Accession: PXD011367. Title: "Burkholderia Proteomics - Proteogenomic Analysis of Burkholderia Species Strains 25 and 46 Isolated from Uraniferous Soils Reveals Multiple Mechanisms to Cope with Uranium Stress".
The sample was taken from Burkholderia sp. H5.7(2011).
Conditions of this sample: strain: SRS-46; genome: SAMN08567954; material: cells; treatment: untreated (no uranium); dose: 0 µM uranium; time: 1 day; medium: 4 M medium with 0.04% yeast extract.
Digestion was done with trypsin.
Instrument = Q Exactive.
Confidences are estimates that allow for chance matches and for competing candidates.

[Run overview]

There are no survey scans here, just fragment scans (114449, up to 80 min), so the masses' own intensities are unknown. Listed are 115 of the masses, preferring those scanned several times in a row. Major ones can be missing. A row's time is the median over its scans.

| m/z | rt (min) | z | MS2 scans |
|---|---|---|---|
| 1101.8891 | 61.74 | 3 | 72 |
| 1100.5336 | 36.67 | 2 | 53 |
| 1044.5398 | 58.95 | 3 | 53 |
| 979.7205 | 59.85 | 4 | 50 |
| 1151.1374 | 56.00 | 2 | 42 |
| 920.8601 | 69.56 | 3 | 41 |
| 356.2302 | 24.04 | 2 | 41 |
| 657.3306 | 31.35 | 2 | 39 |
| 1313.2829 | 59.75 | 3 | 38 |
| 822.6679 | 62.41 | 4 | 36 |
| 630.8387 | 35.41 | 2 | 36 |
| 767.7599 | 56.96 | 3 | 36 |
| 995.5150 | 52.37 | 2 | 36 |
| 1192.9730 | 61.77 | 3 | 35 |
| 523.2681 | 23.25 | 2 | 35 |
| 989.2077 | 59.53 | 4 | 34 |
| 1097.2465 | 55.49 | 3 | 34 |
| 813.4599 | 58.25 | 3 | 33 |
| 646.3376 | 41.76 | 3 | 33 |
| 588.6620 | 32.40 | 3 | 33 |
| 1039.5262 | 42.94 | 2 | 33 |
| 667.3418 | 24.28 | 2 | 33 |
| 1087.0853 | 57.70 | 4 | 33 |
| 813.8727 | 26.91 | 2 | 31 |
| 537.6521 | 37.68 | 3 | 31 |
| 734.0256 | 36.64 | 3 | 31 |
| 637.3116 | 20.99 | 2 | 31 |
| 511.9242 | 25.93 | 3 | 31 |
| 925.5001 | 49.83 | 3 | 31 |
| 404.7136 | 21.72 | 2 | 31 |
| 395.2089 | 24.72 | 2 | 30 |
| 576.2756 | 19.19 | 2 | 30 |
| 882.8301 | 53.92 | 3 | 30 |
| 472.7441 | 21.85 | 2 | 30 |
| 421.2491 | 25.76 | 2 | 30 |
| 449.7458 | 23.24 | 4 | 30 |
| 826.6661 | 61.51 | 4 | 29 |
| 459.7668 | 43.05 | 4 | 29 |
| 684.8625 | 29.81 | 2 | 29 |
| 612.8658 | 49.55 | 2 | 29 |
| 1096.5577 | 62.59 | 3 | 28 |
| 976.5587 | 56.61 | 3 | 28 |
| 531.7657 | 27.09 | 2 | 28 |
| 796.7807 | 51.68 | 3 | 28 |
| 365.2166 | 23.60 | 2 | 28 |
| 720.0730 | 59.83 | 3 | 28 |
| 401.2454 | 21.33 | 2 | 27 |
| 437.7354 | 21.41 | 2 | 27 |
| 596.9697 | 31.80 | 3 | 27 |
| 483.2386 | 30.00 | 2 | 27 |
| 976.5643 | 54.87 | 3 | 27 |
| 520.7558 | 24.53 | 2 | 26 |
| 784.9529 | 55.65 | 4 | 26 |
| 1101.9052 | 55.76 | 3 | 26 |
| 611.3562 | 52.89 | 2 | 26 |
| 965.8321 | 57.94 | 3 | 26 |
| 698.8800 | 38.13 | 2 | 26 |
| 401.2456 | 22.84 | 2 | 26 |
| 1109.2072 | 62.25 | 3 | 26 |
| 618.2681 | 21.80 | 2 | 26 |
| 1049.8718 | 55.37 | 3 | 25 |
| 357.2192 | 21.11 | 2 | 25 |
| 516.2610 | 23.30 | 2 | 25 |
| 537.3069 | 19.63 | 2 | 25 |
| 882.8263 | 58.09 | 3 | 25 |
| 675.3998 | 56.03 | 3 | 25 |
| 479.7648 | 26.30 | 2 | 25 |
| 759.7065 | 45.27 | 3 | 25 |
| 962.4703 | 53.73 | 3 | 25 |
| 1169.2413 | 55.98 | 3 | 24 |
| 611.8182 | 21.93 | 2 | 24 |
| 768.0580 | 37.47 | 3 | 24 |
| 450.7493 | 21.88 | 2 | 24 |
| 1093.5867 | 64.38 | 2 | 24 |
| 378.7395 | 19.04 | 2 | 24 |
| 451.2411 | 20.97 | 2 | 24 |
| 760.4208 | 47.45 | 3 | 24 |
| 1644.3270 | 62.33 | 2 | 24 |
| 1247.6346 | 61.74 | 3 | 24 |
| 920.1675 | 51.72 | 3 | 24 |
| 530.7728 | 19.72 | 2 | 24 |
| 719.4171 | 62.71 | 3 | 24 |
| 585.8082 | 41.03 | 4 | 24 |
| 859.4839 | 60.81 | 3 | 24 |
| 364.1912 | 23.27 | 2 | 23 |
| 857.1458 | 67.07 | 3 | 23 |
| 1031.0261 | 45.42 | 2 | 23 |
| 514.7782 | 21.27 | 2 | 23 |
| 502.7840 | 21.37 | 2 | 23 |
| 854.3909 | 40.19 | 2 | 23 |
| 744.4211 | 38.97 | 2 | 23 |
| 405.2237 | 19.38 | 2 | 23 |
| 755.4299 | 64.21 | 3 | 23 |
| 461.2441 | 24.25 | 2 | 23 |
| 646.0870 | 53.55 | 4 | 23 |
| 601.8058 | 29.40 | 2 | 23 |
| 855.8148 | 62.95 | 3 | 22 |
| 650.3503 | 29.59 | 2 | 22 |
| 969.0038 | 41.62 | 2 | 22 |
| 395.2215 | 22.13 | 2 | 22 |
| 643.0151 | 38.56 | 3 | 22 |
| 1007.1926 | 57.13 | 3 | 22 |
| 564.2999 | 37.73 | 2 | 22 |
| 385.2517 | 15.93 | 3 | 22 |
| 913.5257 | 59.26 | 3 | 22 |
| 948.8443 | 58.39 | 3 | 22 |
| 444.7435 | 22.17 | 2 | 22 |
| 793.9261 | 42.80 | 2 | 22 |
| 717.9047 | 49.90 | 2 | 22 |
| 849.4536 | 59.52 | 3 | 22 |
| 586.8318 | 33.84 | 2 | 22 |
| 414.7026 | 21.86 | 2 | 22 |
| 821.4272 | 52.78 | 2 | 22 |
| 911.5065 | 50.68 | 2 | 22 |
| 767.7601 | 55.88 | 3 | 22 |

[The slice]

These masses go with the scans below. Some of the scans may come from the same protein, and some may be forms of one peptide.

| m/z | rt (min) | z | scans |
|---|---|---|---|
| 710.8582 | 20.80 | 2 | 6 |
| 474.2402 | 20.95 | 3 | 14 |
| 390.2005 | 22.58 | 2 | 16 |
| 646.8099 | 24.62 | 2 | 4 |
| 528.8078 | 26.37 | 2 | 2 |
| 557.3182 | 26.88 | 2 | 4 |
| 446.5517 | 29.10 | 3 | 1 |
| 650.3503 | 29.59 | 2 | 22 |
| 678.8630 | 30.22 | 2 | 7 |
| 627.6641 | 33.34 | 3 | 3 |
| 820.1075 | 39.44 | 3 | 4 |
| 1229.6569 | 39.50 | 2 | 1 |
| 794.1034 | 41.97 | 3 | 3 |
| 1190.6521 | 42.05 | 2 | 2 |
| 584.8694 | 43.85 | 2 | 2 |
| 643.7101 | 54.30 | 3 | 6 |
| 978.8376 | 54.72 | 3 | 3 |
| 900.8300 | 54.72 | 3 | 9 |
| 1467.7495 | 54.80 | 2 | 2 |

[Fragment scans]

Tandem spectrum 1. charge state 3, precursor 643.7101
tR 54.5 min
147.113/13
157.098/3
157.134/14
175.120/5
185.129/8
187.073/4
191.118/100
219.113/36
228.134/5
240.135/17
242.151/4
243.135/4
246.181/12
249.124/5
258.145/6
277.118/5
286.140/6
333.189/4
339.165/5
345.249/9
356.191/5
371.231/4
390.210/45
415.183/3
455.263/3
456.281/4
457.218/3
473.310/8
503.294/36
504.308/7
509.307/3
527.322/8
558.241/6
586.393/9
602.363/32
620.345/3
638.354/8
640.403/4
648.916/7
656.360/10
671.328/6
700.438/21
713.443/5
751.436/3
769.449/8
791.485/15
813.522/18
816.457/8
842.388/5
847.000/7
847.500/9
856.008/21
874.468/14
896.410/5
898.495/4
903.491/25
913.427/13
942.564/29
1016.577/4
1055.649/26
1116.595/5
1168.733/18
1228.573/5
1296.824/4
Leading candidate: AFEGVEKLIELNLQVVK, 0.99
Source protein: Phasin (PHA-granule associated protein) (VL15_23155, A0A0J5WHF0, Burkholderia cepacia)
Fragment assignments: 147.113 y1, 246.181 y2, 345.249 y3, 473.310 y4, 586.393 y5, 700.438 y6, 813.522 y7, 942.564 y8, 1055.649 y9, 1168.733 y10, 1296.824 y11, 648.916 y11(2+), 713.443 y12(2+), 791.485 y14(2+), 856.008 y15(2+), 219.113 b2, 874.468 b8, 1116.595 b10, 456.281 y4-NH3, 640.403 y11-NH3(2+), 847.000 y15-H2O(2+), 847.500 y15-NH3(2+), 191.118 a2, 157.098 int GV, 187.073 int EG, 228.134 int LN, 240.135 int EK-H2O, 242.151 int LQ, 243.135 int IE, 249.124 int FE-CO, 258.145 int EK, 277.118 int FE, 286.140 int EGV, 356.191 int NLQ, 371.231 int EKL, 415.183 int EGVE, 455.263 int NLQV

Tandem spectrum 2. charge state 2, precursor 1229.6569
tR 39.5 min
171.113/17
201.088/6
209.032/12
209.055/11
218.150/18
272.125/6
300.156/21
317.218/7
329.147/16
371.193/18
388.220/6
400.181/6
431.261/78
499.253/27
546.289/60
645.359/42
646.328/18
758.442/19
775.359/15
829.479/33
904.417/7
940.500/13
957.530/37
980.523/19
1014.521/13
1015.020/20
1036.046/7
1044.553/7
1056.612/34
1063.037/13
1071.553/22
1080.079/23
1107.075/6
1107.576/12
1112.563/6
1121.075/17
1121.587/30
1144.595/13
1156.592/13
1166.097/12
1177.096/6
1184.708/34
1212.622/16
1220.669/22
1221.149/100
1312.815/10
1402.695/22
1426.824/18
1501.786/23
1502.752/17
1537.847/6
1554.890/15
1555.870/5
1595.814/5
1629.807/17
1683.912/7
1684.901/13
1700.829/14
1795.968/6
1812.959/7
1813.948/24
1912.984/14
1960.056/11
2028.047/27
Leading candidate: VAEAQFEEQNKKVQALVDNVAK, 0.99
Source protein: Phasin (PHA-granule associated protein) (VL15_23155, A0A0J5WHF0, Burkholderia cepacia)
Fragment assignments: 218.150 y2, 317.218 y3, 431.261 y4, 546.289 y5, 645.359 y6, 758.442 y7, 829.479 y8, 957.530 y9, 1056.612 y10, 1184.708 y11, 1312.815 y12, 1426.824 y13, 1554.890 y14, 1683.912 y15, 1812.959 y16, 1960.056 y17, 980.523 y17(2+), 1044.553 y18(2+), 1080.079 y19(2+), 1144.595 y20(2+), 171.113 b2, 300.156 b3, 371.193 b4, 499.253 b5, 646.328 b6, 775.359 b7, 904.417 b8, 1402.695 b12, 1501.786 b13, 1629.807 b14, 1700.829 b15, 1813.948 b16, 1912.984 b17, 2028.047 b18, 1014.521 b18(2+), 1071.553 b19(2+), 1121.075 b20(2+), 1156.592 b21(2+), 940.500 y9-NH3, 1537.847 y14-NH3, 1036.046 y18-NH3(2+), 1795.968 b16-H2O, 1063.037 b19-NH3(2+), 1112.563 b20-NH3(2+), 1220.669 precursor-H2O(2+), 1221.149 precursor-NH3(2+), 201.088 int AE, 272.125 int AEA, 329.147 int EAQ, 400.181 int AEAQ, 1015.020 b18(2+) isotope

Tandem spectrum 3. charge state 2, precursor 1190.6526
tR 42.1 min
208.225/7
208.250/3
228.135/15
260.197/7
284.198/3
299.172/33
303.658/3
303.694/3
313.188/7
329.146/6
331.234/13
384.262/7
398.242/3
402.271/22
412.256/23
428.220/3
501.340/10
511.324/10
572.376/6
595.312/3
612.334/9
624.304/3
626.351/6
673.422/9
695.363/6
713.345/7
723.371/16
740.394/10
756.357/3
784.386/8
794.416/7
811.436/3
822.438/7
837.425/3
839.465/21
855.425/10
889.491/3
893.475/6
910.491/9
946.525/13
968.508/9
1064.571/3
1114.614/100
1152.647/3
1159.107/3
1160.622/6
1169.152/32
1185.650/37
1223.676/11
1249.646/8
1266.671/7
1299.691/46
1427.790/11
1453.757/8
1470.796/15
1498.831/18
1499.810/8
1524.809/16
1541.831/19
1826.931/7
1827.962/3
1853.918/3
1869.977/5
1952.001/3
Leading candidate: VQALVDNVAK[Carbamyl]NAPAGSETAVAALK, 0.90
Source protein: Phasin (PHA-granule associated protein) (VL15_23155, A0A0J5WHF0, Burkholderia cepacia)
Fragment assignments: 260.197 y2, 331.234 y3, 402.271 y4, 501.340 y5, 572.376 y6, 673.422 y7, 889.491 y9, 946.525 y10, 1114.614 y12, 1185.650 y13, 1299.691 y14, 1470.796 y15, 1541.831 y16, 1869.977 y19, 228.135 b2, 299.172 b3, 412.256 b4, 511.324 b5, 626.351 b6, 740.394 b7, 839.465 b8, 910.491 b9, 1266.671 b12, 384.262 y4-H2O, 1453.757 y15-NH3, 1524.809 y16-NH3, 1952.001 y20-NH3, 723.371 b7-NH3, 822.438 b8-NH3, 893.475 b9-NH3, 1064.571 b10-NH3, 1249.646 b12-NH3, 284.198 int ALV, 313.188 int QAL, 329.146 int VDN

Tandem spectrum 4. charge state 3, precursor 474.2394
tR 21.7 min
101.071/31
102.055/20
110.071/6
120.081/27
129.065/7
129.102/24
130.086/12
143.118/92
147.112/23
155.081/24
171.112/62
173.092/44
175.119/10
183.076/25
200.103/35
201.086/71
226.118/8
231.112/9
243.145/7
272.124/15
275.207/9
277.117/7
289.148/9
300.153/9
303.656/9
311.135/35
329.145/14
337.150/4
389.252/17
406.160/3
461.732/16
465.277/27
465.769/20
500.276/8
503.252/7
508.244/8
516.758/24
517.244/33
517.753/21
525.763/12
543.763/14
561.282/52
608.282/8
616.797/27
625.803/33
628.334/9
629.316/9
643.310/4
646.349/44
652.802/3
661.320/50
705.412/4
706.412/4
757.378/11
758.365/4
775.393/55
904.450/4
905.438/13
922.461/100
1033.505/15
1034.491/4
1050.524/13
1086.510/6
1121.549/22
Compared with scan 2, the neutral mass is about 1037.60 Da lighter. Shared peaks include scan 2's b2 and b3. Shifted by that mass, divided by the ion's charge: that scan's y12 to 275.207 (y2 here), y17 to 922.461 (y7 here), y17(2+) to 461.732 (y7(2+) here), y18(2+) to 525.763 (y8(2+) here), y19(2+) to 561.282 (y9(2+) here).
Leading candidate: VAEAQFEEQNKK, 0.99
Source protein: Phasin (PHA-granule associated protein) (VL15_23155, A0A0J5WHF0, Burkholderia cepacia)
Fragment assignments: 147.112 y1, 275.207 y2, 389.252 y3, 646.349 y5, 775.393 y6, 922.461 y7, 461.732 y7(2+), 1050.524 y8, 525.763 y8(2+), 1121.549 y9, 561.282 y9(2+), 625.803 y10(2+), 661.320 y11(2+), 171.112 b2, 300.153 b3, 129.102 y1-H2O, 130.086 y1-NH3, 628.334 y5-H2O, 757.378 y6-H2O, 758.365 y6-NH3, 904.450 y7-H2O, 905.438 y7-NH3, 516.758 y8-H2O(2+), 616.797 y10-H2O(2+), 652.802 y11-NH3(2+), 143.118 a2, 173.092 int AE-CO, 183.076 int AE-H2O, 200.103 int AQ, 201.086 int AE, 243.145 int NK, 272.124 int AEA, 277.117 int FE, 311.135 int EAQ-H2O, 329.145 int EAQ, 406.160 int FEE, 101.071 imm Q, 102.055 imm E, 120.081 imm F

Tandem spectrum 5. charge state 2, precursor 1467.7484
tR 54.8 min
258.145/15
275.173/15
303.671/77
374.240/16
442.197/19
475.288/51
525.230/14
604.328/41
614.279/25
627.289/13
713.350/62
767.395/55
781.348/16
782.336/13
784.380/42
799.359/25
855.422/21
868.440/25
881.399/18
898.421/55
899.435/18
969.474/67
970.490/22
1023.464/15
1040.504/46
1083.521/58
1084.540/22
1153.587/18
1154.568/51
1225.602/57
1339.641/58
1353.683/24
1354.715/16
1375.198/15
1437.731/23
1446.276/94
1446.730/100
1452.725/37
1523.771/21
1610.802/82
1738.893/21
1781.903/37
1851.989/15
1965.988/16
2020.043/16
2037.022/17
Leading candidate: NAPAGSETAVAALK[Carbamyl]SALNAANTTYETVQK, 0.90
Source protein: Phasin (PHA-granule associated protein) (VL15_23155, A0A0J5WHF0, Burkholderia cepacia)
Fragment assignments: 275.173 y2, 374.240 y3, 475.288 y4, 604.328 y5, 767.395 y6, 868.440 y7, 1083.521 y9, 1154.568 y10, 1225.602 y11, 1339.641 y12, 1452.725 y13, 1523.771 y14, 1610.802 y15, 1781.903 y16, 2037.022 y19, 1375.198 y27(2+), 799.359 b9, 898.421 b10, 969.474 b11, 1040.504 b12, 1153.587 b13, 1851.989 b20, 1965.988 b21, 1084.540 b23(2+), 258.145 y2-NH3, 2020.043 y19-NH3, 781.348 b9-H2O, 782.336 b9-NH3, 881.399 b10-NH3, 1023.464 b12-NH3

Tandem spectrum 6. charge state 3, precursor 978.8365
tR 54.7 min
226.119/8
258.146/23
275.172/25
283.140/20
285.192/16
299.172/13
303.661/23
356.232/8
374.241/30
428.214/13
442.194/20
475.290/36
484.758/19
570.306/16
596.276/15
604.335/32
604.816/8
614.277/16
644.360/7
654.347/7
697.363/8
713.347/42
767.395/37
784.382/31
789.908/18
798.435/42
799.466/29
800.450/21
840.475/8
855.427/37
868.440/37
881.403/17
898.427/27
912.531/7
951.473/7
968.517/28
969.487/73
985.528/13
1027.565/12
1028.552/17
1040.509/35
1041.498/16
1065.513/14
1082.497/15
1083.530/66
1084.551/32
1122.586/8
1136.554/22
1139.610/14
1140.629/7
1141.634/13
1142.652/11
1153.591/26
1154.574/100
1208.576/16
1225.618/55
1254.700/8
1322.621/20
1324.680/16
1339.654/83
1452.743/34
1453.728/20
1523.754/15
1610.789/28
Same neutral mass as scan 5, in a different charge state and at about the same time. The peaks in common include that scan's y7, y9, y10, y11, y12, y13, y14 and y15.
Leading candidate: NAPAGSETAVAALK[Carbamyl]SALNAANTTYETVQK, 0.90
Source protein: Phasin (PHA-granule associated protein) (VL15_23155, A0A0J5WHF0, Burkholderia cepacia)
Fragment assignments: 275.172 y2, 374.241 y3, 475.290 y4, 604.335 y5, 767.395 y6, 868.440 y7, 969.487 y8, 1083.530 y9, 1154.574 y10, 1225.618 y11, 1339.654 y12, 1452.743 y13, 1523.754 y14, 1610.789 y15, 283.140 b3, 898.427 b10, 1040.509 b12, 1153.591 b13, 1324.680 b14, 798.435 b17(2+), 855.427 b18(2+), 1084.551 b23(2+), 258.146 y2-NH3, 356.232 y3-H2O, 951.473 y8-H2O, 1065.513 y9-H2O, 1208.576 y11-NH3, 1322.621 y12-NH3, 881.403 b10-NH3, 1136.554 b13-NH3, 697.363 b15-H2O(2+), 789.908 b17-NH3(2+), 226.119 int PAG, 285.192 int LK[Carbamyl], 299.172 int ALN, 442.194 int PAGSE

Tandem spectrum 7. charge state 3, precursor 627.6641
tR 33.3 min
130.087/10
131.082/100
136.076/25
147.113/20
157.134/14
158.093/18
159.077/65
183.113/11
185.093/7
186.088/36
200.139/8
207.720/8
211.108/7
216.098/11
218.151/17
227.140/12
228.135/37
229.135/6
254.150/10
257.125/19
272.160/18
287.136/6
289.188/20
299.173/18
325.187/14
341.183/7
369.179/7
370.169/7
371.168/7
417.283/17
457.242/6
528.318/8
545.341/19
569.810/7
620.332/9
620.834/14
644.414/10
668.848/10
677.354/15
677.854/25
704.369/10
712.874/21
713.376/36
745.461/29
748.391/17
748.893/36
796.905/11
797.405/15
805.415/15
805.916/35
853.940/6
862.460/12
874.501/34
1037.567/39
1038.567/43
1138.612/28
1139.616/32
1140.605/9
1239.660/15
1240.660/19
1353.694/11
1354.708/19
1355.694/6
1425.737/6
Leading candidate: SALNAANTTYETVQKAAK, 0.99
Source protein: Phasin (PHA-granule associated protein) (VL15_23155, A0A0J5WHF0, Burkholderia cepacia)
Fragment assignments: 147.113 y1, 218.151 y2, 289.188 y3, 417.283 y4, 545.341 y5, 644.414 y6, 745.461 y7, 874.501 y8, 1037.567 y9, 1138.612 y10, 569.810 y10(2+), 1239.660 y11, 620.332 y11(2+), 1353.694 y12, 677.354 y12(2+), 712.874 y13(2+), 748.391 y14(2+), 805.415 y15(2+), 159.077 b2, 272.160 b3, 457.242 b5, 796.905 b15(2+), 130.087 y1-NH3, 200.139 y2-H2O, 528.318 y5-NH3, 668.848 y12-NH3(2+), 254.150 b3-H2O, 369.179 b4-NH3, 131.082 a2, 158.093 int NA-CO, 186.088 int NA, 216.098 int NT, 228.135 int LN, 257.125 int NAA, 287.136 int ANT, 299.173 int ALN, 371.168 int NAAN, 136.076 imm Y, 620.834 y11(2+) isotope, 797.405 b15(2+) isotope, 1038.567 y9 isotope, 1139.616 y10 isotope, 1240.660 y11 isotope

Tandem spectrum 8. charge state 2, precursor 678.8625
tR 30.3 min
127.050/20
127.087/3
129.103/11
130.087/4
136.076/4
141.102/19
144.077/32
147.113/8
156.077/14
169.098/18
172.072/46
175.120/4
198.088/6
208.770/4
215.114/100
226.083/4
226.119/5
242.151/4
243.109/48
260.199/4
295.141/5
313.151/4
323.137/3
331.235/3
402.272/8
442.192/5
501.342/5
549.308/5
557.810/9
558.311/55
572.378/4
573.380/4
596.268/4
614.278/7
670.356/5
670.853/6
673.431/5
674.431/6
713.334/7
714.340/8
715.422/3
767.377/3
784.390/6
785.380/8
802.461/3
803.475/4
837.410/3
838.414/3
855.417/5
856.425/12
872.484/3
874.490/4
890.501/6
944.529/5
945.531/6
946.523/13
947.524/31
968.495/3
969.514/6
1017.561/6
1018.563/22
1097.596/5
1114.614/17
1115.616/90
Compared with scan 3, the neutral mass is about 1023.58 Da lighter. Shared peaks include that scan's y2, y3, y4, y5, y6, y7, y10 and y12.
Leading candidate: [Carbamidomethyl]-NAPAGSETAVAALK, 0.85
Source protein: Phasin (PHA-granule associated protein) (VL15_23155, A0A0J5WHF0, Burkholderia cepacia)
Fragment assignments: 147.113 y1, 260.199 y2, 331.235 y3, 402.272 y4, 501.342 y5, 572.378 y6, 673.431 y7, 802.461 y8, 946.523 y10, 1017.561 y11, 1114.614 y12, 557.810 y12(2+), 172.072 b1, 243.109 b2, 129.103 y1-H2O, 130.087 y1-NH3, 1097.596 y12-NH3, 226.083 b2-NH3, 323.137 b3-NH3, 144.077 a1, 215.114 a2, 141.102 int AP-CO, 169.098 int AP, 226.119 int PAG, 242.151 int AVA, 313.151 int PAGS, 442.192 int PAGSE

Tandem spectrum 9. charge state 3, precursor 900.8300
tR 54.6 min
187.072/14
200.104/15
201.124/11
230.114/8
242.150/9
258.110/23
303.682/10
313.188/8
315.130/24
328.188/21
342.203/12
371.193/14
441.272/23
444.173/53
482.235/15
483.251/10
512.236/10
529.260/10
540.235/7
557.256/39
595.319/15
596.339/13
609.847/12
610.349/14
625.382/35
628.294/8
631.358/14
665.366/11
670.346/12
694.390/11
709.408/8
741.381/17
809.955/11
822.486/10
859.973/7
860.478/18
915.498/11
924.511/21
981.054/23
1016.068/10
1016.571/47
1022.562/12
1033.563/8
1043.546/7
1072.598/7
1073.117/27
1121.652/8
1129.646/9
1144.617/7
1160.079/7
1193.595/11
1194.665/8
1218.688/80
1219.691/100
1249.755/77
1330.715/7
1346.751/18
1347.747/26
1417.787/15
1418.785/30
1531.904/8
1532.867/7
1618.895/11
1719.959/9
Leading candidate: unassigned

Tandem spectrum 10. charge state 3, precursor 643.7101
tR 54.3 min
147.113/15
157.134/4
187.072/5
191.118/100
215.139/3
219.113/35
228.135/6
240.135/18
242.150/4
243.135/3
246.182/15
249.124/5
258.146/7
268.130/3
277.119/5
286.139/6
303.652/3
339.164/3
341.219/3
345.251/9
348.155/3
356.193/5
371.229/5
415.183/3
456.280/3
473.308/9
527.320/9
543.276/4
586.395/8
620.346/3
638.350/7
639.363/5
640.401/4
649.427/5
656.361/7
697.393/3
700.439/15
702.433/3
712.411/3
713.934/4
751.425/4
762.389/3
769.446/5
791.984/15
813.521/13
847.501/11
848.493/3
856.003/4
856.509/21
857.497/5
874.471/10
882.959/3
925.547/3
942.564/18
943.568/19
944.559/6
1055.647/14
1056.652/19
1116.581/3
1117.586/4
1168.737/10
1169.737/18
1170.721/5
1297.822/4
Same precursor as scan 1 and at about the same time. The peaks in common include that scan's y4, y5, y6, y7, y8, y9, y10 and y15(2+).
Leading candidate: AFEGVEKLIELNLQVVK, 0.99
Source protein: Phasin (PHA-granule associated protein) (VL15_23155, A0A0J5WHF0, Burkholderia cepacia)
Fragment assignments: 147.113 y1, 246.182 y2, 345.251 y3, 473.308 y4, 586.395 y5, 700.439 y6, 813.521 y7, 942.564 y8, 1055.647 y9, 1168.737 y10, 856.003 y15(2+), 219.113 b2, 348.155 b3, 874.471 b8, 456.280 y4-NH3, 925.547 y8-NH3, 640.401 y11-NH3(2+), 191.118 a2, 187.072 int EG, 215.139 int IE-CO, 228.135 int LN, 240.135 int EK-H2O, 242.150 int LQ, 243.135 int IE, 249.124 int FE-CO, 258.146 int EK, 268.130 int EGV-H2O, 277.119 int FE, 286.139 int EGV, 341.219 int LNL, 356.193 int NLQ, 371.229 int EKL, 415.183 int EGVE, 943.568 y8 isotope, 1056.652 y9 isotope

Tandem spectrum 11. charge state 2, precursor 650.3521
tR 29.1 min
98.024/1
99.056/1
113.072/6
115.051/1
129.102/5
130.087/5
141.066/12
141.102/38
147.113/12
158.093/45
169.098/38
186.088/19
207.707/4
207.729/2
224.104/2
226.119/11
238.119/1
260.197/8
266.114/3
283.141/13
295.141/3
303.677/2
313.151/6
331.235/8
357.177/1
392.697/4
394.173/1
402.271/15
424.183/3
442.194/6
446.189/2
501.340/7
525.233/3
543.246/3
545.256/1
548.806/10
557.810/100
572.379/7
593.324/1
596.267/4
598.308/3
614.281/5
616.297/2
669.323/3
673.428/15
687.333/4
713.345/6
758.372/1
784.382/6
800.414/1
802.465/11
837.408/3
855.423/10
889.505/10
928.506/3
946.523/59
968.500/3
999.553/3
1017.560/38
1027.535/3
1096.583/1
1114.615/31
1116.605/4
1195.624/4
Compared with scan 8, this peptide measures about 57.02 Da lighter. The peaks in common include scan 8's y5, y6, y7, y8, y10, y11, y12 and y12(2+). Shifted by that mass: that scan's b2 to 186.088.
Leading candidate: NAPAGSETAVAALK, 0.99
Source protein: Phasin (PHA-granule associated protein) (VL15_23155, A0A0J5WHF0, Burkholderia cepacia)
Fragment assignments: 147.113 y1, 260.197 y2, 331.235 y3, 402.271 y4, 501.340 y5, 572.379 y6, 673.428 y7, 802.465 y8, 889.505 y9, 946.523 y10, 1017.560 y11, 1114.615 y12, 557.810 y12(2+), 593.324 y13(2+), 186.088 b2, 283.141 b3, 129.102 y1-H2O, 130.087 y1-NH3, 928.506 y10-H2O, 999.553 y11-H2O, 548.806 y12-H2O(2+), 266.114 b3-NH3, 394.173 b5-NH3, 158.093 a2, 141.102 int AP-CO, 169.098 int AP, 226.119 int PAG, 313.151 int PAGS, 442.194 int PAGSE, 543.246 int PAGSET

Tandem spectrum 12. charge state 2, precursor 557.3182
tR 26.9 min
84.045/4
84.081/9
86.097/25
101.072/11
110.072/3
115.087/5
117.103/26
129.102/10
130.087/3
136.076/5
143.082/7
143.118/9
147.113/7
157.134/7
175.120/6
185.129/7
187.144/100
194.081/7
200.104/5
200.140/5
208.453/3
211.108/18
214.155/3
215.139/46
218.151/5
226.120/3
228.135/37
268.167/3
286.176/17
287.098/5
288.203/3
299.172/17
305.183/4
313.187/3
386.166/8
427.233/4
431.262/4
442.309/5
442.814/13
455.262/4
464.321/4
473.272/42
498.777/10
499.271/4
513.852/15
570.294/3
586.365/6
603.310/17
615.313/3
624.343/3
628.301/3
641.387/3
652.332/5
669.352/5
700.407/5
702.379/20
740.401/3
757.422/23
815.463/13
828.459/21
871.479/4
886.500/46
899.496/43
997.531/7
Relative to scan 3, this peptide measures about 1266.67 Da lighter. The peaks in common include that scan's b2 and b3. Shifted by that mass: scan 3's y19 to 603.310 (y5 here).
Leading candidate: VQALVD[Carbamidomethyl]NVAK, 0.75
Source protein: Phasin (PHA-granule associated protein) (VL15_23155, A0A0J5WHF0, Burkholderia cepacia), if the peptide is right
Fragment assignments: 147.113 y1, 218.151 y2, 431.262 y4, 603.310 y5, 702.379 y6, 815.463 y7, 886.500 y8, 228.135 b2, 299.172 b3, 129.102 y1-H2O, 130.087 y1-NH3, 997.531 y9-NH3, 498.777 y9-H2O(2+), 499.271 y9-NH3(2+), 211.108 b2-NH3, 200.140 a2, 313.187 int QAL, 386.166 int VD[Carbamidomethyl]N, 84.045 imm Q-NH3, 84.081 imm K-NH3, 86.097 imm L/I, 101.072 imm Q

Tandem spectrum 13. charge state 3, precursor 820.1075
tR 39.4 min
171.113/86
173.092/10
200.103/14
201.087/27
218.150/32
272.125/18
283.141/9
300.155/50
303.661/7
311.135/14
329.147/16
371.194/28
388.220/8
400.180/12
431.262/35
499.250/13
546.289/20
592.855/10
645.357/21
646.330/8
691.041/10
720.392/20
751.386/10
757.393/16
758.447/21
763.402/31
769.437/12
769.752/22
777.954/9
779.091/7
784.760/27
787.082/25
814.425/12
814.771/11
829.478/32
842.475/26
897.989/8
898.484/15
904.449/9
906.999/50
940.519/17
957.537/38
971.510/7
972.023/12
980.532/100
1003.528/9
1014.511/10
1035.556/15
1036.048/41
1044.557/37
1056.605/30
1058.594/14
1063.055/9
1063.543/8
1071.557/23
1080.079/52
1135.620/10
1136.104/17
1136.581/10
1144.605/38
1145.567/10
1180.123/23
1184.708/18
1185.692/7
Same neutral mass as scan 2, in a different charge state and at about the same time. Shared peaks include scan 2's y8, y9, y10, y11, y17(2+), y18(2+), y19(2+) and y20(2+).
Leading candidate: VAEAQFEEQNKKVQALVDNVAK, 0.99
Source protein: Phasin (PHA-granule associated protein) (VL15_23155, A0A0J5WHF0, Burkholderia cepacia)
Fragment assignments: 218.150 y2, 431.262 y4, 546.289 y5, 645.357 y6, 758.447 y7, 829.478 y8, 957.537 y9, 1056.605 y10, 1184.708 y11, 592.855 y11(2+), 777.954 y14(2+), 842.475 y15(2+), 906.999 y16(2+), 980.532 y17(2+), 1044.557 y18(2+), 1080.079 y19(2+), 720.392 y19(3+), 1144.605 y20(2+), 763.402 y20(3+), 1180.123 y21(2+), 787.082 y21(3+), 171.113 b2, 300.155 b3, 371.194 b4, 499.250 b5, 751.386 b13(2+), 1071.557 b19(2+), 940.519 y9-NH3, 769.437 y14-NH3(2+), 897.989 y16-H2O(2+), 972.023 y17-NH3(2+), 1035.556 y18-H2O(2+), 1036.048 y18-NH3(2+), 814.425 precursor-NH3(3+), 173.092 int AE-CO, 200.103 int AQ, 201.087 int AE, 272.125 int AEA, 311.135 int EAQ-H2O, 329.147 int EAQ, 400.180 int AEAQ, 898.484 y16-H2O(2+) isotope

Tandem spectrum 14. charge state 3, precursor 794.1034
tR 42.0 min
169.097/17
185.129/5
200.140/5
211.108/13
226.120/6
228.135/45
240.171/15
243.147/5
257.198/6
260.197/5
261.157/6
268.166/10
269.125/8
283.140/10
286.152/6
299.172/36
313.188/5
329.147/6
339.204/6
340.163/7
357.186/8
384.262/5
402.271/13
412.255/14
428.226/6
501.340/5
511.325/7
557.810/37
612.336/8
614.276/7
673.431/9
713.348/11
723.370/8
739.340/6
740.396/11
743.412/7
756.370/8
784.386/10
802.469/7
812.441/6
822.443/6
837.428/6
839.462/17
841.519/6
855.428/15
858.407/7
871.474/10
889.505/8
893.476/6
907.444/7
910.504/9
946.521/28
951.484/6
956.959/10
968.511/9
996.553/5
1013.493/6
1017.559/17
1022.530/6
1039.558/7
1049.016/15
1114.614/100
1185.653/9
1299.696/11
Leading candidate: no peptide assigned

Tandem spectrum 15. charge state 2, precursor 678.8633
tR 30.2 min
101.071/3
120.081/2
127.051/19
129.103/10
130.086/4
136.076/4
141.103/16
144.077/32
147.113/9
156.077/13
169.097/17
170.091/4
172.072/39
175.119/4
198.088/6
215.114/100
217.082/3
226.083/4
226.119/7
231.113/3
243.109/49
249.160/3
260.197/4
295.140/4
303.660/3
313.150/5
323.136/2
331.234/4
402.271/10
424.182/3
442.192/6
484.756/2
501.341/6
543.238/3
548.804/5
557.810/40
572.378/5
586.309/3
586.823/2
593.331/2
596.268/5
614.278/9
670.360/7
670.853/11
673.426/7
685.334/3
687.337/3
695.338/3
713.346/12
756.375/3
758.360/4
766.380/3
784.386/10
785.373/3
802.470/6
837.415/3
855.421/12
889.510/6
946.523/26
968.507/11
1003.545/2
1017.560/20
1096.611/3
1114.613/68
Same precursor as scan 8 and at about the same time. Recurring here: that scan's y5, y6, y7, y8, y10, y11, y12 and y12(2+).
Leading candidate: [Carbamidomethyl]-NAPAGSETAVAALK, 0.85
Source protein: Phasin (PHA-granule associated protein) (VL15_23155, A0A0J5WHF0, Burkholderia cepacia)
Fragment assignments: 147.113 y1, 260.197 y2, 331.234 y3, 402.271 y4, 501.341 y5, 572.378 y6, 673.426 y7, 802.470 y8, 889.510 y9, 946.523 y10, 1017.560 y11, 1114.613 y12, 557.810 y12(2+), 593.331 y13(2+), 172.072 b1, 243.109 b2, 129.103 y1-H2O, 130.086 y1-NH3, 1096.611 y12-H2O, 548.804 y12-H2O(2+), 226.083 b2-NH3, 323.136 b3-NH3, 144.077 a1, 215.114 a2, 141.103 int AP-CO, 169.097 int AP, 217.082 int SE, 226.119 int PAG, 313.150 int PAGS, 442.192 int PAGSE, 543.238 int PAGSET

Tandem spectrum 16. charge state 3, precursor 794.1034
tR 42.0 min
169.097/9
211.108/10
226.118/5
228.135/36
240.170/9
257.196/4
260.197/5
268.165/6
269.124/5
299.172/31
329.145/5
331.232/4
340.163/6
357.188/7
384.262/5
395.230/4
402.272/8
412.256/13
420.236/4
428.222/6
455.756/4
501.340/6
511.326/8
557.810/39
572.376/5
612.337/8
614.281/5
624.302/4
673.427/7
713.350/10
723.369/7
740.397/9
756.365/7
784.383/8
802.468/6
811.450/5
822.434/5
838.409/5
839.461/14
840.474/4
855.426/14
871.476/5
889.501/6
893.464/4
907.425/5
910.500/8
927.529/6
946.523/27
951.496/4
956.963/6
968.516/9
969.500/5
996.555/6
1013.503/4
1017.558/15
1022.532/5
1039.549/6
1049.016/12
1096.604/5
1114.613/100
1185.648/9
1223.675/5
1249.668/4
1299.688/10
Same neutral mass as scan 3, at another charge and at about the same time. Shared peaks include that scan's y5, y6, y7, y9, y10, y12, y13 and y14.
Leading candidate: VQALVDNVAK[Carbamyl]NAPAGSETAVAALK, 0.90
Source protein: Phasin (PHA-granule associated protein) (VL15_23155, A0A0J5WHF0, Burkholderia cepacia)
Fragment assignments: 260.197 y2, 331.232 y3, 402.272 y4, 501.340 y5, 572.376 y6, 673.427 y7, 802.468 y8, 889.501 y9, 946.523 y10, 1017.558 y11, 1114.613 y12, 557.810 y12(2+), 1185.648 y13, 1299.688 y14, 228.135 b2, 299.172 b3, 412.256 b4, 511.326 b5, 740.397 b7, 839.461 b8, 910.500 b9, 384.262 y4-H2O, 1096.604 y12-H2O, 211.108 b2-NH3, 395.230 b4-NH3, 723.369 b7-NH3, 822.434 b8-NH3, 169.097 int AP, 226.118 int PAG, 329.145 int VDN, 357.188 int AK[Carbamyl]N, 428.222 int AK[Carbamyl]NA

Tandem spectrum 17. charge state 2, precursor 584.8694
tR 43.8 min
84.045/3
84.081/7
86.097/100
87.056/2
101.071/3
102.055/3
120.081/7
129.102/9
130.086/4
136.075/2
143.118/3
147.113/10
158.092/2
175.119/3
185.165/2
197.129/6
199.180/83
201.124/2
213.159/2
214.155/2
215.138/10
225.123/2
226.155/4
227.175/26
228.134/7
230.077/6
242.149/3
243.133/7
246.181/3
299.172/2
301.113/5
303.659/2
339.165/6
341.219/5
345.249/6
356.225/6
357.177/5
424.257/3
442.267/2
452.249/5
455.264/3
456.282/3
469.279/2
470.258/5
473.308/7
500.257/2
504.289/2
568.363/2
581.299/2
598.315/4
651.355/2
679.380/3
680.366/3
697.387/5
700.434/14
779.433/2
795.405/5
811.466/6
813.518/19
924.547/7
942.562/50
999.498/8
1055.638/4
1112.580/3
Against scan 1, this peptide measures about 760.38 Da lighter. Shared peaks include scan 1's y1, y2, y3, y4, y6, y7, y8 and y9.
Leading candidate: LIELNLQVVK, 0.99
Source protein: Phasin (PHA-granule associated protein) (VL15_23155, A0A0J5WHF0, Burkholderia cepacia)
Fragment assignments: 147.113 y1, 246.181 y2, 345.249 y3, 473.308 y4, 700.434 y6, 813.518 y7, 942.562 y8, 1055.638 y9, 227.175 b2, 129.102 y1-H2O, 130.086 y1-NH3, 456.282 y4-NH3, 924.547 y8-H2O, 199.180 a2, 214.155 int LQ-CO, 215.138 int IE-CO, 225.123 int IE-H2O, 228.134 int LN, 242.149 int LQ, 243.133 int IE, 339.165 int ELN-H2O, 341.219 int LNL, 357.177 int ELN, 455.264 int NLQV, 469.279 int LNLQ, 470.258 int IELN, 84.045 imm E-H2O, 84.081 imm K-NH3, 86.097 imm L/I, 87.056 imm N, 101.071 imm Q, 102.055 imm E

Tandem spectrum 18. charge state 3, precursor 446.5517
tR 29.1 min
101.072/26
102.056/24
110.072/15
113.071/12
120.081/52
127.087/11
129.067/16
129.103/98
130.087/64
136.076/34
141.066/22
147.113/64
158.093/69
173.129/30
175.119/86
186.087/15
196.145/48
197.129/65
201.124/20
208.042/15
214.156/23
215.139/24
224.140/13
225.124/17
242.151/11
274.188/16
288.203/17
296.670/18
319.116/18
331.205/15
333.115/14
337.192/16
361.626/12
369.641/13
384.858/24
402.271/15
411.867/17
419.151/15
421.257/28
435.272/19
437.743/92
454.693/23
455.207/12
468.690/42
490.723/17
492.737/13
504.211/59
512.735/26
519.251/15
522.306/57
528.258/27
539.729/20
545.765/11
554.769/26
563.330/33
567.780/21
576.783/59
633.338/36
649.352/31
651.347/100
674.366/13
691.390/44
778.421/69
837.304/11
Leading candidate: NAPAGSETAVAALK + a calcium ion in place of two protons (+37.947 Da) (site open), 0.40
Source protein: Phasin (PHA-granule associated protein) (VL15_23155, A0A0J5WHF0, Burkholderia cepacia), if the peptide is right
Fragment assignments: 147.113 y1, 402.271 y4, 492.737 y10(2+), 528.258 y11(2+), 576.783 y12(2+), 384.858 y12(3+), 186.087 b2, 837.304 b9, 129.103 y1-H2O, 130.087 y1-NH3, 519.251 y11-H2O(2+), 567.780 y12-H2O(2+), 158.093 a2

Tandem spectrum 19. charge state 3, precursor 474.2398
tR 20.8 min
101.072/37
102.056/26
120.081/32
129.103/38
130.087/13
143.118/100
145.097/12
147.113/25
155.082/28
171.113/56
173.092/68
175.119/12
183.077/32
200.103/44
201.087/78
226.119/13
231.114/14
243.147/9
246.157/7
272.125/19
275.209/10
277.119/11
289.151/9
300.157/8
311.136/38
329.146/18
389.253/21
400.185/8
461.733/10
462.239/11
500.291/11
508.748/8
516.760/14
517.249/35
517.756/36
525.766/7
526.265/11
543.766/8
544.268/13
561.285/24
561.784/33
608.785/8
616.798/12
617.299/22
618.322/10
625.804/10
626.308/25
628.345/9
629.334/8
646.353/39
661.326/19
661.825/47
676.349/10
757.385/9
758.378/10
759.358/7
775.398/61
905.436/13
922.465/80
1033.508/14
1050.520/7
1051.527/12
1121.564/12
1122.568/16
The same precursor as scan 4. Shared peaks include that scan's y7, y7(2+), y8, y8(2+), y9, y9(2+), y10(2+) and y11(2+).
Leading candidate: VAEAQFEEQNKK, 0.99
Source protein: Phasin (PHA-granule associated protein) (VL15_23155, A0A0J5WHF0, Burkholderia cepacia)
Fragment assignments: 147.113 y1, 275.209 y2, 389.253 y3, 646.353 y5, 775.398 y6, 922.465 y7, 461.733 y7(2+), 1050.520 y8, 525.766 y8(2+), 1121.564 y9, 561.285 y9(2+), 625.804 y10(2+), 661.326 y11(2+), 171.113 b2, 300.157 b3, 129.103 y1-H2O, 130.087 y1-NH3, 500.291 y4-NH3, 628.345 y5-H2O, 629.334 y5-NH3, 757.385 y6-H2O, 758.378 y6-NH3, 905.436 y7-NH3, 1033.508 y8-NH3, 516.760 y8-H2O(2+), 517.249 y8-NH3(2+), 616.798 y10-H2O(2+), 617.299 y10-NH3(2+), 143.118 a2, 173.092 int AE-CO, 183.077 int AE-H2O, 200.103 int AQ, 201.087 int AE, 243.147 int NK, 272.125 int AEA, 277.119 int FE, 311.136 int EAQ-H2O, 329.146 int EAQ, 400.185 int AEAQ, 101.072 imm Q, 102.056 imm E, 120.081 imm F, 462.239 y7(2+) isotope, 517.756 y8-NH3(2+) isotope, 561.784 y9(2+) isotope, 1122.568 y9 isotope

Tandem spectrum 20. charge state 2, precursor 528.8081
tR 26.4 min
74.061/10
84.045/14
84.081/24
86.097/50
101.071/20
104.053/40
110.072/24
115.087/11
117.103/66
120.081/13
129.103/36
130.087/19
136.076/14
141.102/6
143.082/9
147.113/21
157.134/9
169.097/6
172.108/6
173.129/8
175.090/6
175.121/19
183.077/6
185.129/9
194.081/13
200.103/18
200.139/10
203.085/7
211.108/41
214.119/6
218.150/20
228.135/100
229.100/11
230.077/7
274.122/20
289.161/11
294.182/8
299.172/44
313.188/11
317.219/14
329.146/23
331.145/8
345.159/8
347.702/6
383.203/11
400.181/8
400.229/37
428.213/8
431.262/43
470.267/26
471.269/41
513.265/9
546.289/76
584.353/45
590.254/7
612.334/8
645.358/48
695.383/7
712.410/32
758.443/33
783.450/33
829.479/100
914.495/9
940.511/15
Against scan 2, this peptide measures about 1401.70 Da lighter. Shared peaks include that scan's y2, y3, y4, y5, y6, y7 and y8.
Leading candidate: VQALVDNVAK, 0.99
Source protein: Phasin (PHA-granule associated protein) (VL15_23155, A0A0J5WHF0, Burkholderia cepacia)
Fragment assignments: 147.113 y1, 218.150 y2, 317.219 y3, 431.262 y4, 546.289 y5, 645.358 y6, 758.443 y7, 829.479 y8, 228.135 b2, 299.172 b3, 129.103 y1-H2O, 130.087 y1-NH3, 940.511 y9-NH3, 470.267 y9-H2O(2+), 211.108 b2-NH3, 200.139 a2, 157.134 int AL-CO, 172.108 int QA-CO, 185.129 int AL, 200.103 int QA, 214.119 int NV, 230.077 int DN, 313.188 int QAL, 329.146 int VDN, 400.181 int DNVA, 428.213 int VDNV, 84.045 imm Q-NH3, 84.081 imm K-NH3, 86.097 imm L/I, 101.071 imm Q

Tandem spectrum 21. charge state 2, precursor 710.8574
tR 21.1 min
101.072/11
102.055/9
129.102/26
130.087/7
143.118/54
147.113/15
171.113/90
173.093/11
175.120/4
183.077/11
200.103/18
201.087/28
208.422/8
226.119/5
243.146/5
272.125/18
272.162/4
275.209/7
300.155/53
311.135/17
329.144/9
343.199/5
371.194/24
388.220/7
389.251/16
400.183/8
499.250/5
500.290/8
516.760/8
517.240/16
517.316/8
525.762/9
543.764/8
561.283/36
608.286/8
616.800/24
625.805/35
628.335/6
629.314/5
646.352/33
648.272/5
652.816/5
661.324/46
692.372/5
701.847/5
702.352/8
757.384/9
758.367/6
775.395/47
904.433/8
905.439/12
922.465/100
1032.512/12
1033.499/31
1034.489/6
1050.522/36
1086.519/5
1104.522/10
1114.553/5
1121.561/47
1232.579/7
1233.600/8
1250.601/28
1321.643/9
The same neutral mass as scan 19, at another charge and at about the same time. Recurring here: scan 19's y6, y7, y8, y8(2+), y9, y9(2+), y10(2+) and y11(2+).
Leading candidate: VAEAQFEEQNKK, 0.99
Source protein: Phasin (PHA-granule associated protein) (VL15_23155, A0A0J5WHF0, Burkholderia cepacia)
Fragment assignments: 147.113 y1, 275.209 y2, 389.251 y3, 646.352 y5, 775.395 y6, 922.465 y7, 1050.522 y8, 525.762 y8(2+), 1121.561 y9, 561.283 y9(2+), 1250.601 y10, 625.805 y10(2+), 1321.643 y11, 661.324 y11(2+), 171.113 b2, 300.155 b3, 371.194 b4, 499.250 b5, 129.102 y1-H2O, 130.087 y1-NH3, 757.384 y6-H2O, 758.367 y6-NH3, 905.439 y7-NH3, 1032.512 y8-H2O, 1033.499 y8-NH3, 516.760 y8-H2O(2+), 616.800 y10-H2O(2+), 652.816 y11-NH3(2+), 143.118 a2, 272.162 a3, 343.199 a4, 701.847 precursor-H2O(2+), 173.093 int AE-CO, 183.077 int AE-H2O, 200.103 int AQ, 201.087 int AE, 243.146 int NK, 272.125 int AEA, 311.135 int EAQ-H2O, 329.144 int EAQ, 400.183 int AEAQ, 101.072 imm Q, 102.055 imm E

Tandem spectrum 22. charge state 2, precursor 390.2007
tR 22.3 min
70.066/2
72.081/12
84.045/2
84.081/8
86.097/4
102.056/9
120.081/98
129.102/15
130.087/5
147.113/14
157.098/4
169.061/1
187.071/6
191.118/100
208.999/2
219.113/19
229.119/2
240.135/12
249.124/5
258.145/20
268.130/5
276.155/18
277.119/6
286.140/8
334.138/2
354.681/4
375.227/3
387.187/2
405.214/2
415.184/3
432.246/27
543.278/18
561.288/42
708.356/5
Leading candidate: AFEGVEK, 0.99
Source protein: Phasin (PHA-granule associated protein) (VL15_23155, A0A0J5WHF0, Burkholderia cepacia)
Fragment assignments: 147.113 y1, 276.155 y2, 375.227 y3, 432.246 y4, 561.288 y5, 708.356 y6, 354.681 y6(2+), 219.113 b2, 129.102 y1-H2O, 130.087 y1-NH3, 258.145 y2-H2O, 543.278 y5-H2O, 191.118 a2, 157.098 int GV, 169.061 int EG-H2O, 187.071 int EG, 229.119 int VE, 249.124 int FE-CO, 268.130 int EGV-H2O, 277.119 int FE, 286.140 int EGV, 334.138 int FEG, 415.184 int EGVE, 72.081 imm V, 84.045 imm E-H2O, 84.081 imm K-NH3, 102.056 imm E, 120.081 imm F

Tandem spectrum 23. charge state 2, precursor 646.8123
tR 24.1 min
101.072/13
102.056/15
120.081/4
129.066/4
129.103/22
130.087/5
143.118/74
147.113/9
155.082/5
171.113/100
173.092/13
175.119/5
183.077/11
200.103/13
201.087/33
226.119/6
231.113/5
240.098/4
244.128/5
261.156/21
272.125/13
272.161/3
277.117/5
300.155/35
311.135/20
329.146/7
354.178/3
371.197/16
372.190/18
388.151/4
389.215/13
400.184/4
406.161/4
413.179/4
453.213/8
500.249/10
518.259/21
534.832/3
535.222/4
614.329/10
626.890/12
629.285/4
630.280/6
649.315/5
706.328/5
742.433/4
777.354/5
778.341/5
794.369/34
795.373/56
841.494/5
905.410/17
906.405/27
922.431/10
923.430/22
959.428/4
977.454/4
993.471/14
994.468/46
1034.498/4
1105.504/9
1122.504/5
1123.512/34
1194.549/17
Relative to scan 4, the neutral mass is about 128.09 Da lighter. Shared peaks include scan 4's b2, b3 and y1. Shifted by that mass: that scan's y5 to 518.259 (y4 here), y7 to 794.369 (y6 here), y8 to 922.431 (y7 here), y9 to 993.471 (y8 here).
Leading candidate: VAEAQFEEQNK, 0.99
Source protein: Phasin (PHA-granule associated protein) (VL15_23155, A0A0J5WHF0, Burkholderia cepacia)
Fragment assignments: 147.113 y1, 261.156 y2, 389.215 y3, 518.259 y4, 794.369 y6, 922.431 y7, 993.471 y8, 1122.504 y9, 171.113 b2, 300.155 b3, 371.197 b4, 129.103 y1-H2O, 130.087 y1-NH3, 244.128 y2-NH3, 372.190 y3-NH3, 500.249 y4-H2O, 630.280 y5-NH3, 905.410 y7-NH3, 143.118 a2, 272.161 a3, 173.092 int AE-CO, 183.077 int AE-H2O, 200.103 int AQ, 201.087 int AE, 272.125 int AEA, 277.117 int FE, 311.135 int EAQ-H2O, 329.146 int EAQ, 388.151 int FEE-H2O, 400.184 int AEAQ, 406.161 int FEE, 101.072 imm Q, 102.056 imm E, 120.081 imm F

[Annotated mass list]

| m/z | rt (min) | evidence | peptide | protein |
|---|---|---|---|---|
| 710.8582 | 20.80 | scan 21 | VAEAQFEEQNKK | Phasin (PHA-granule associated protein) (A0A0J5WHF0) |
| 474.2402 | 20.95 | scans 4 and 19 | VAEAQFEEQNKK | Phasin (PHA-granule associated protein) (A0A0J5WHF0) |
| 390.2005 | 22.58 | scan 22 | AFEGVEK | Phasin (PHA-granule associated protein) (A0A0J5WHF0) |
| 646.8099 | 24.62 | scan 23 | VAEAQFEEQNK | Phasin (PHA-granule associated protein) (A0A0J5WHF0) |
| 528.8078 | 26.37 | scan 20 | VQALVDNVAK | Phasin (PHA-granule associated protein) (A0A0J5WHF0) |
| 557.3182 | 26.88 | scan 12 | VQALVD[Carbamidomethyl]NVAK (uncertain) | Phasin (PHA-granule associated protein) (A0A0J5WHF0), if the peptide is right |
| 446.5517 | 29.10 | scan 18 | NAPAGSETAVAALK plus a calcium ion in place of two protons (+37.947 Da), site not determined (only a guess) | Phasin (PHA-granule associated protein) (A0A0J5WHF0), if the peptide is right |
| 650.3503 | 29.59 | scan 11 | NAPAGSETAVAALK | Phasin (PHA-granule associated protein) (A0A0J5WHF0) |
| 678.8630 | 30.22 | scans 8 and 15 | [Carbamidomethyl]-NAPAGSETAVAALK | Phasin (PHA-granule associated protein) (A0A0J5WHF0) |
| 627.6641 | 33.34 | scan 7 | SALNAANTTYETVQKAAK | Phasin (PHA-granule associated protein) (A0A0J5WHF0) |
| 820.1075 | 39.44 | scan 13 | VAEAQFEEQNKKVQALVDNVAK | Phasin (PHA-granule associated protein) (A0A0J5WHF0) |
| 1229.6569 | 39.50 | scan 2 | VAEAQFEEQNKKVQALVDNVAK | Phasin (PHA-granule associated protein) (A0A0J5WHF0) |
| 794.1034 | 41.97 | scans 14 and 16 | VQALVDNVAK[Carbamyl]NAPAGSETAVAALK | Phasin (PHA-granule associated protein) (A0A0J5WHF0) |
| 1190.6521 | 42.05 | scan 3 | VQALVDNVAK[Carbamyl]NAPAGSETAVAALK | Phasin (PHA-granule associated protein) (A0A0J5WHF0) |
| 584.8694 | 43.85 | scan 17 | LIELNLQVVK | Phasin (PHA-granule associated protein) (A0A0J5WHF0) |
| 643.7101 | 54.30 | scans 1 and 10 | AFEGVEKLIELNLQVVK | Phasin (PHA-granule associated protein) (A0A0J5WHF0) |
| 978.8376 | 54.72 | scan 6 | NAPAGSETAVAALK[Carbamyl]SALNAANTTYETVQK | Phasin (PHA-granule associated protein) (A0A0J5WHF0) |
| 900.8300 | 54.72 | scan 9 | unassigned | - |
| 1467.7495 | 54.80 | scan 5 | NAPAGSETAVAALK[Carbamyl]SALNAANTTYETVQK | Phasin (PHA-granule associated protein) (A0A0J5WHF0) |

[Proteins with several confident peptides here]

- Scans 1, 2, 3, 4, 5, 6, 7, 8, 10, 11, 13, 15, 16, 17, 19, 20, 21, 22 and 23: 11 peptides of Phasin (PHA-granule associated protein) (VL15_23155, A0A0J5WHF0, Burkholderia cepacia). These scans cover residues 27-43 and 101-154 of its 188 residues. Scans 12 and 18 may belong here too.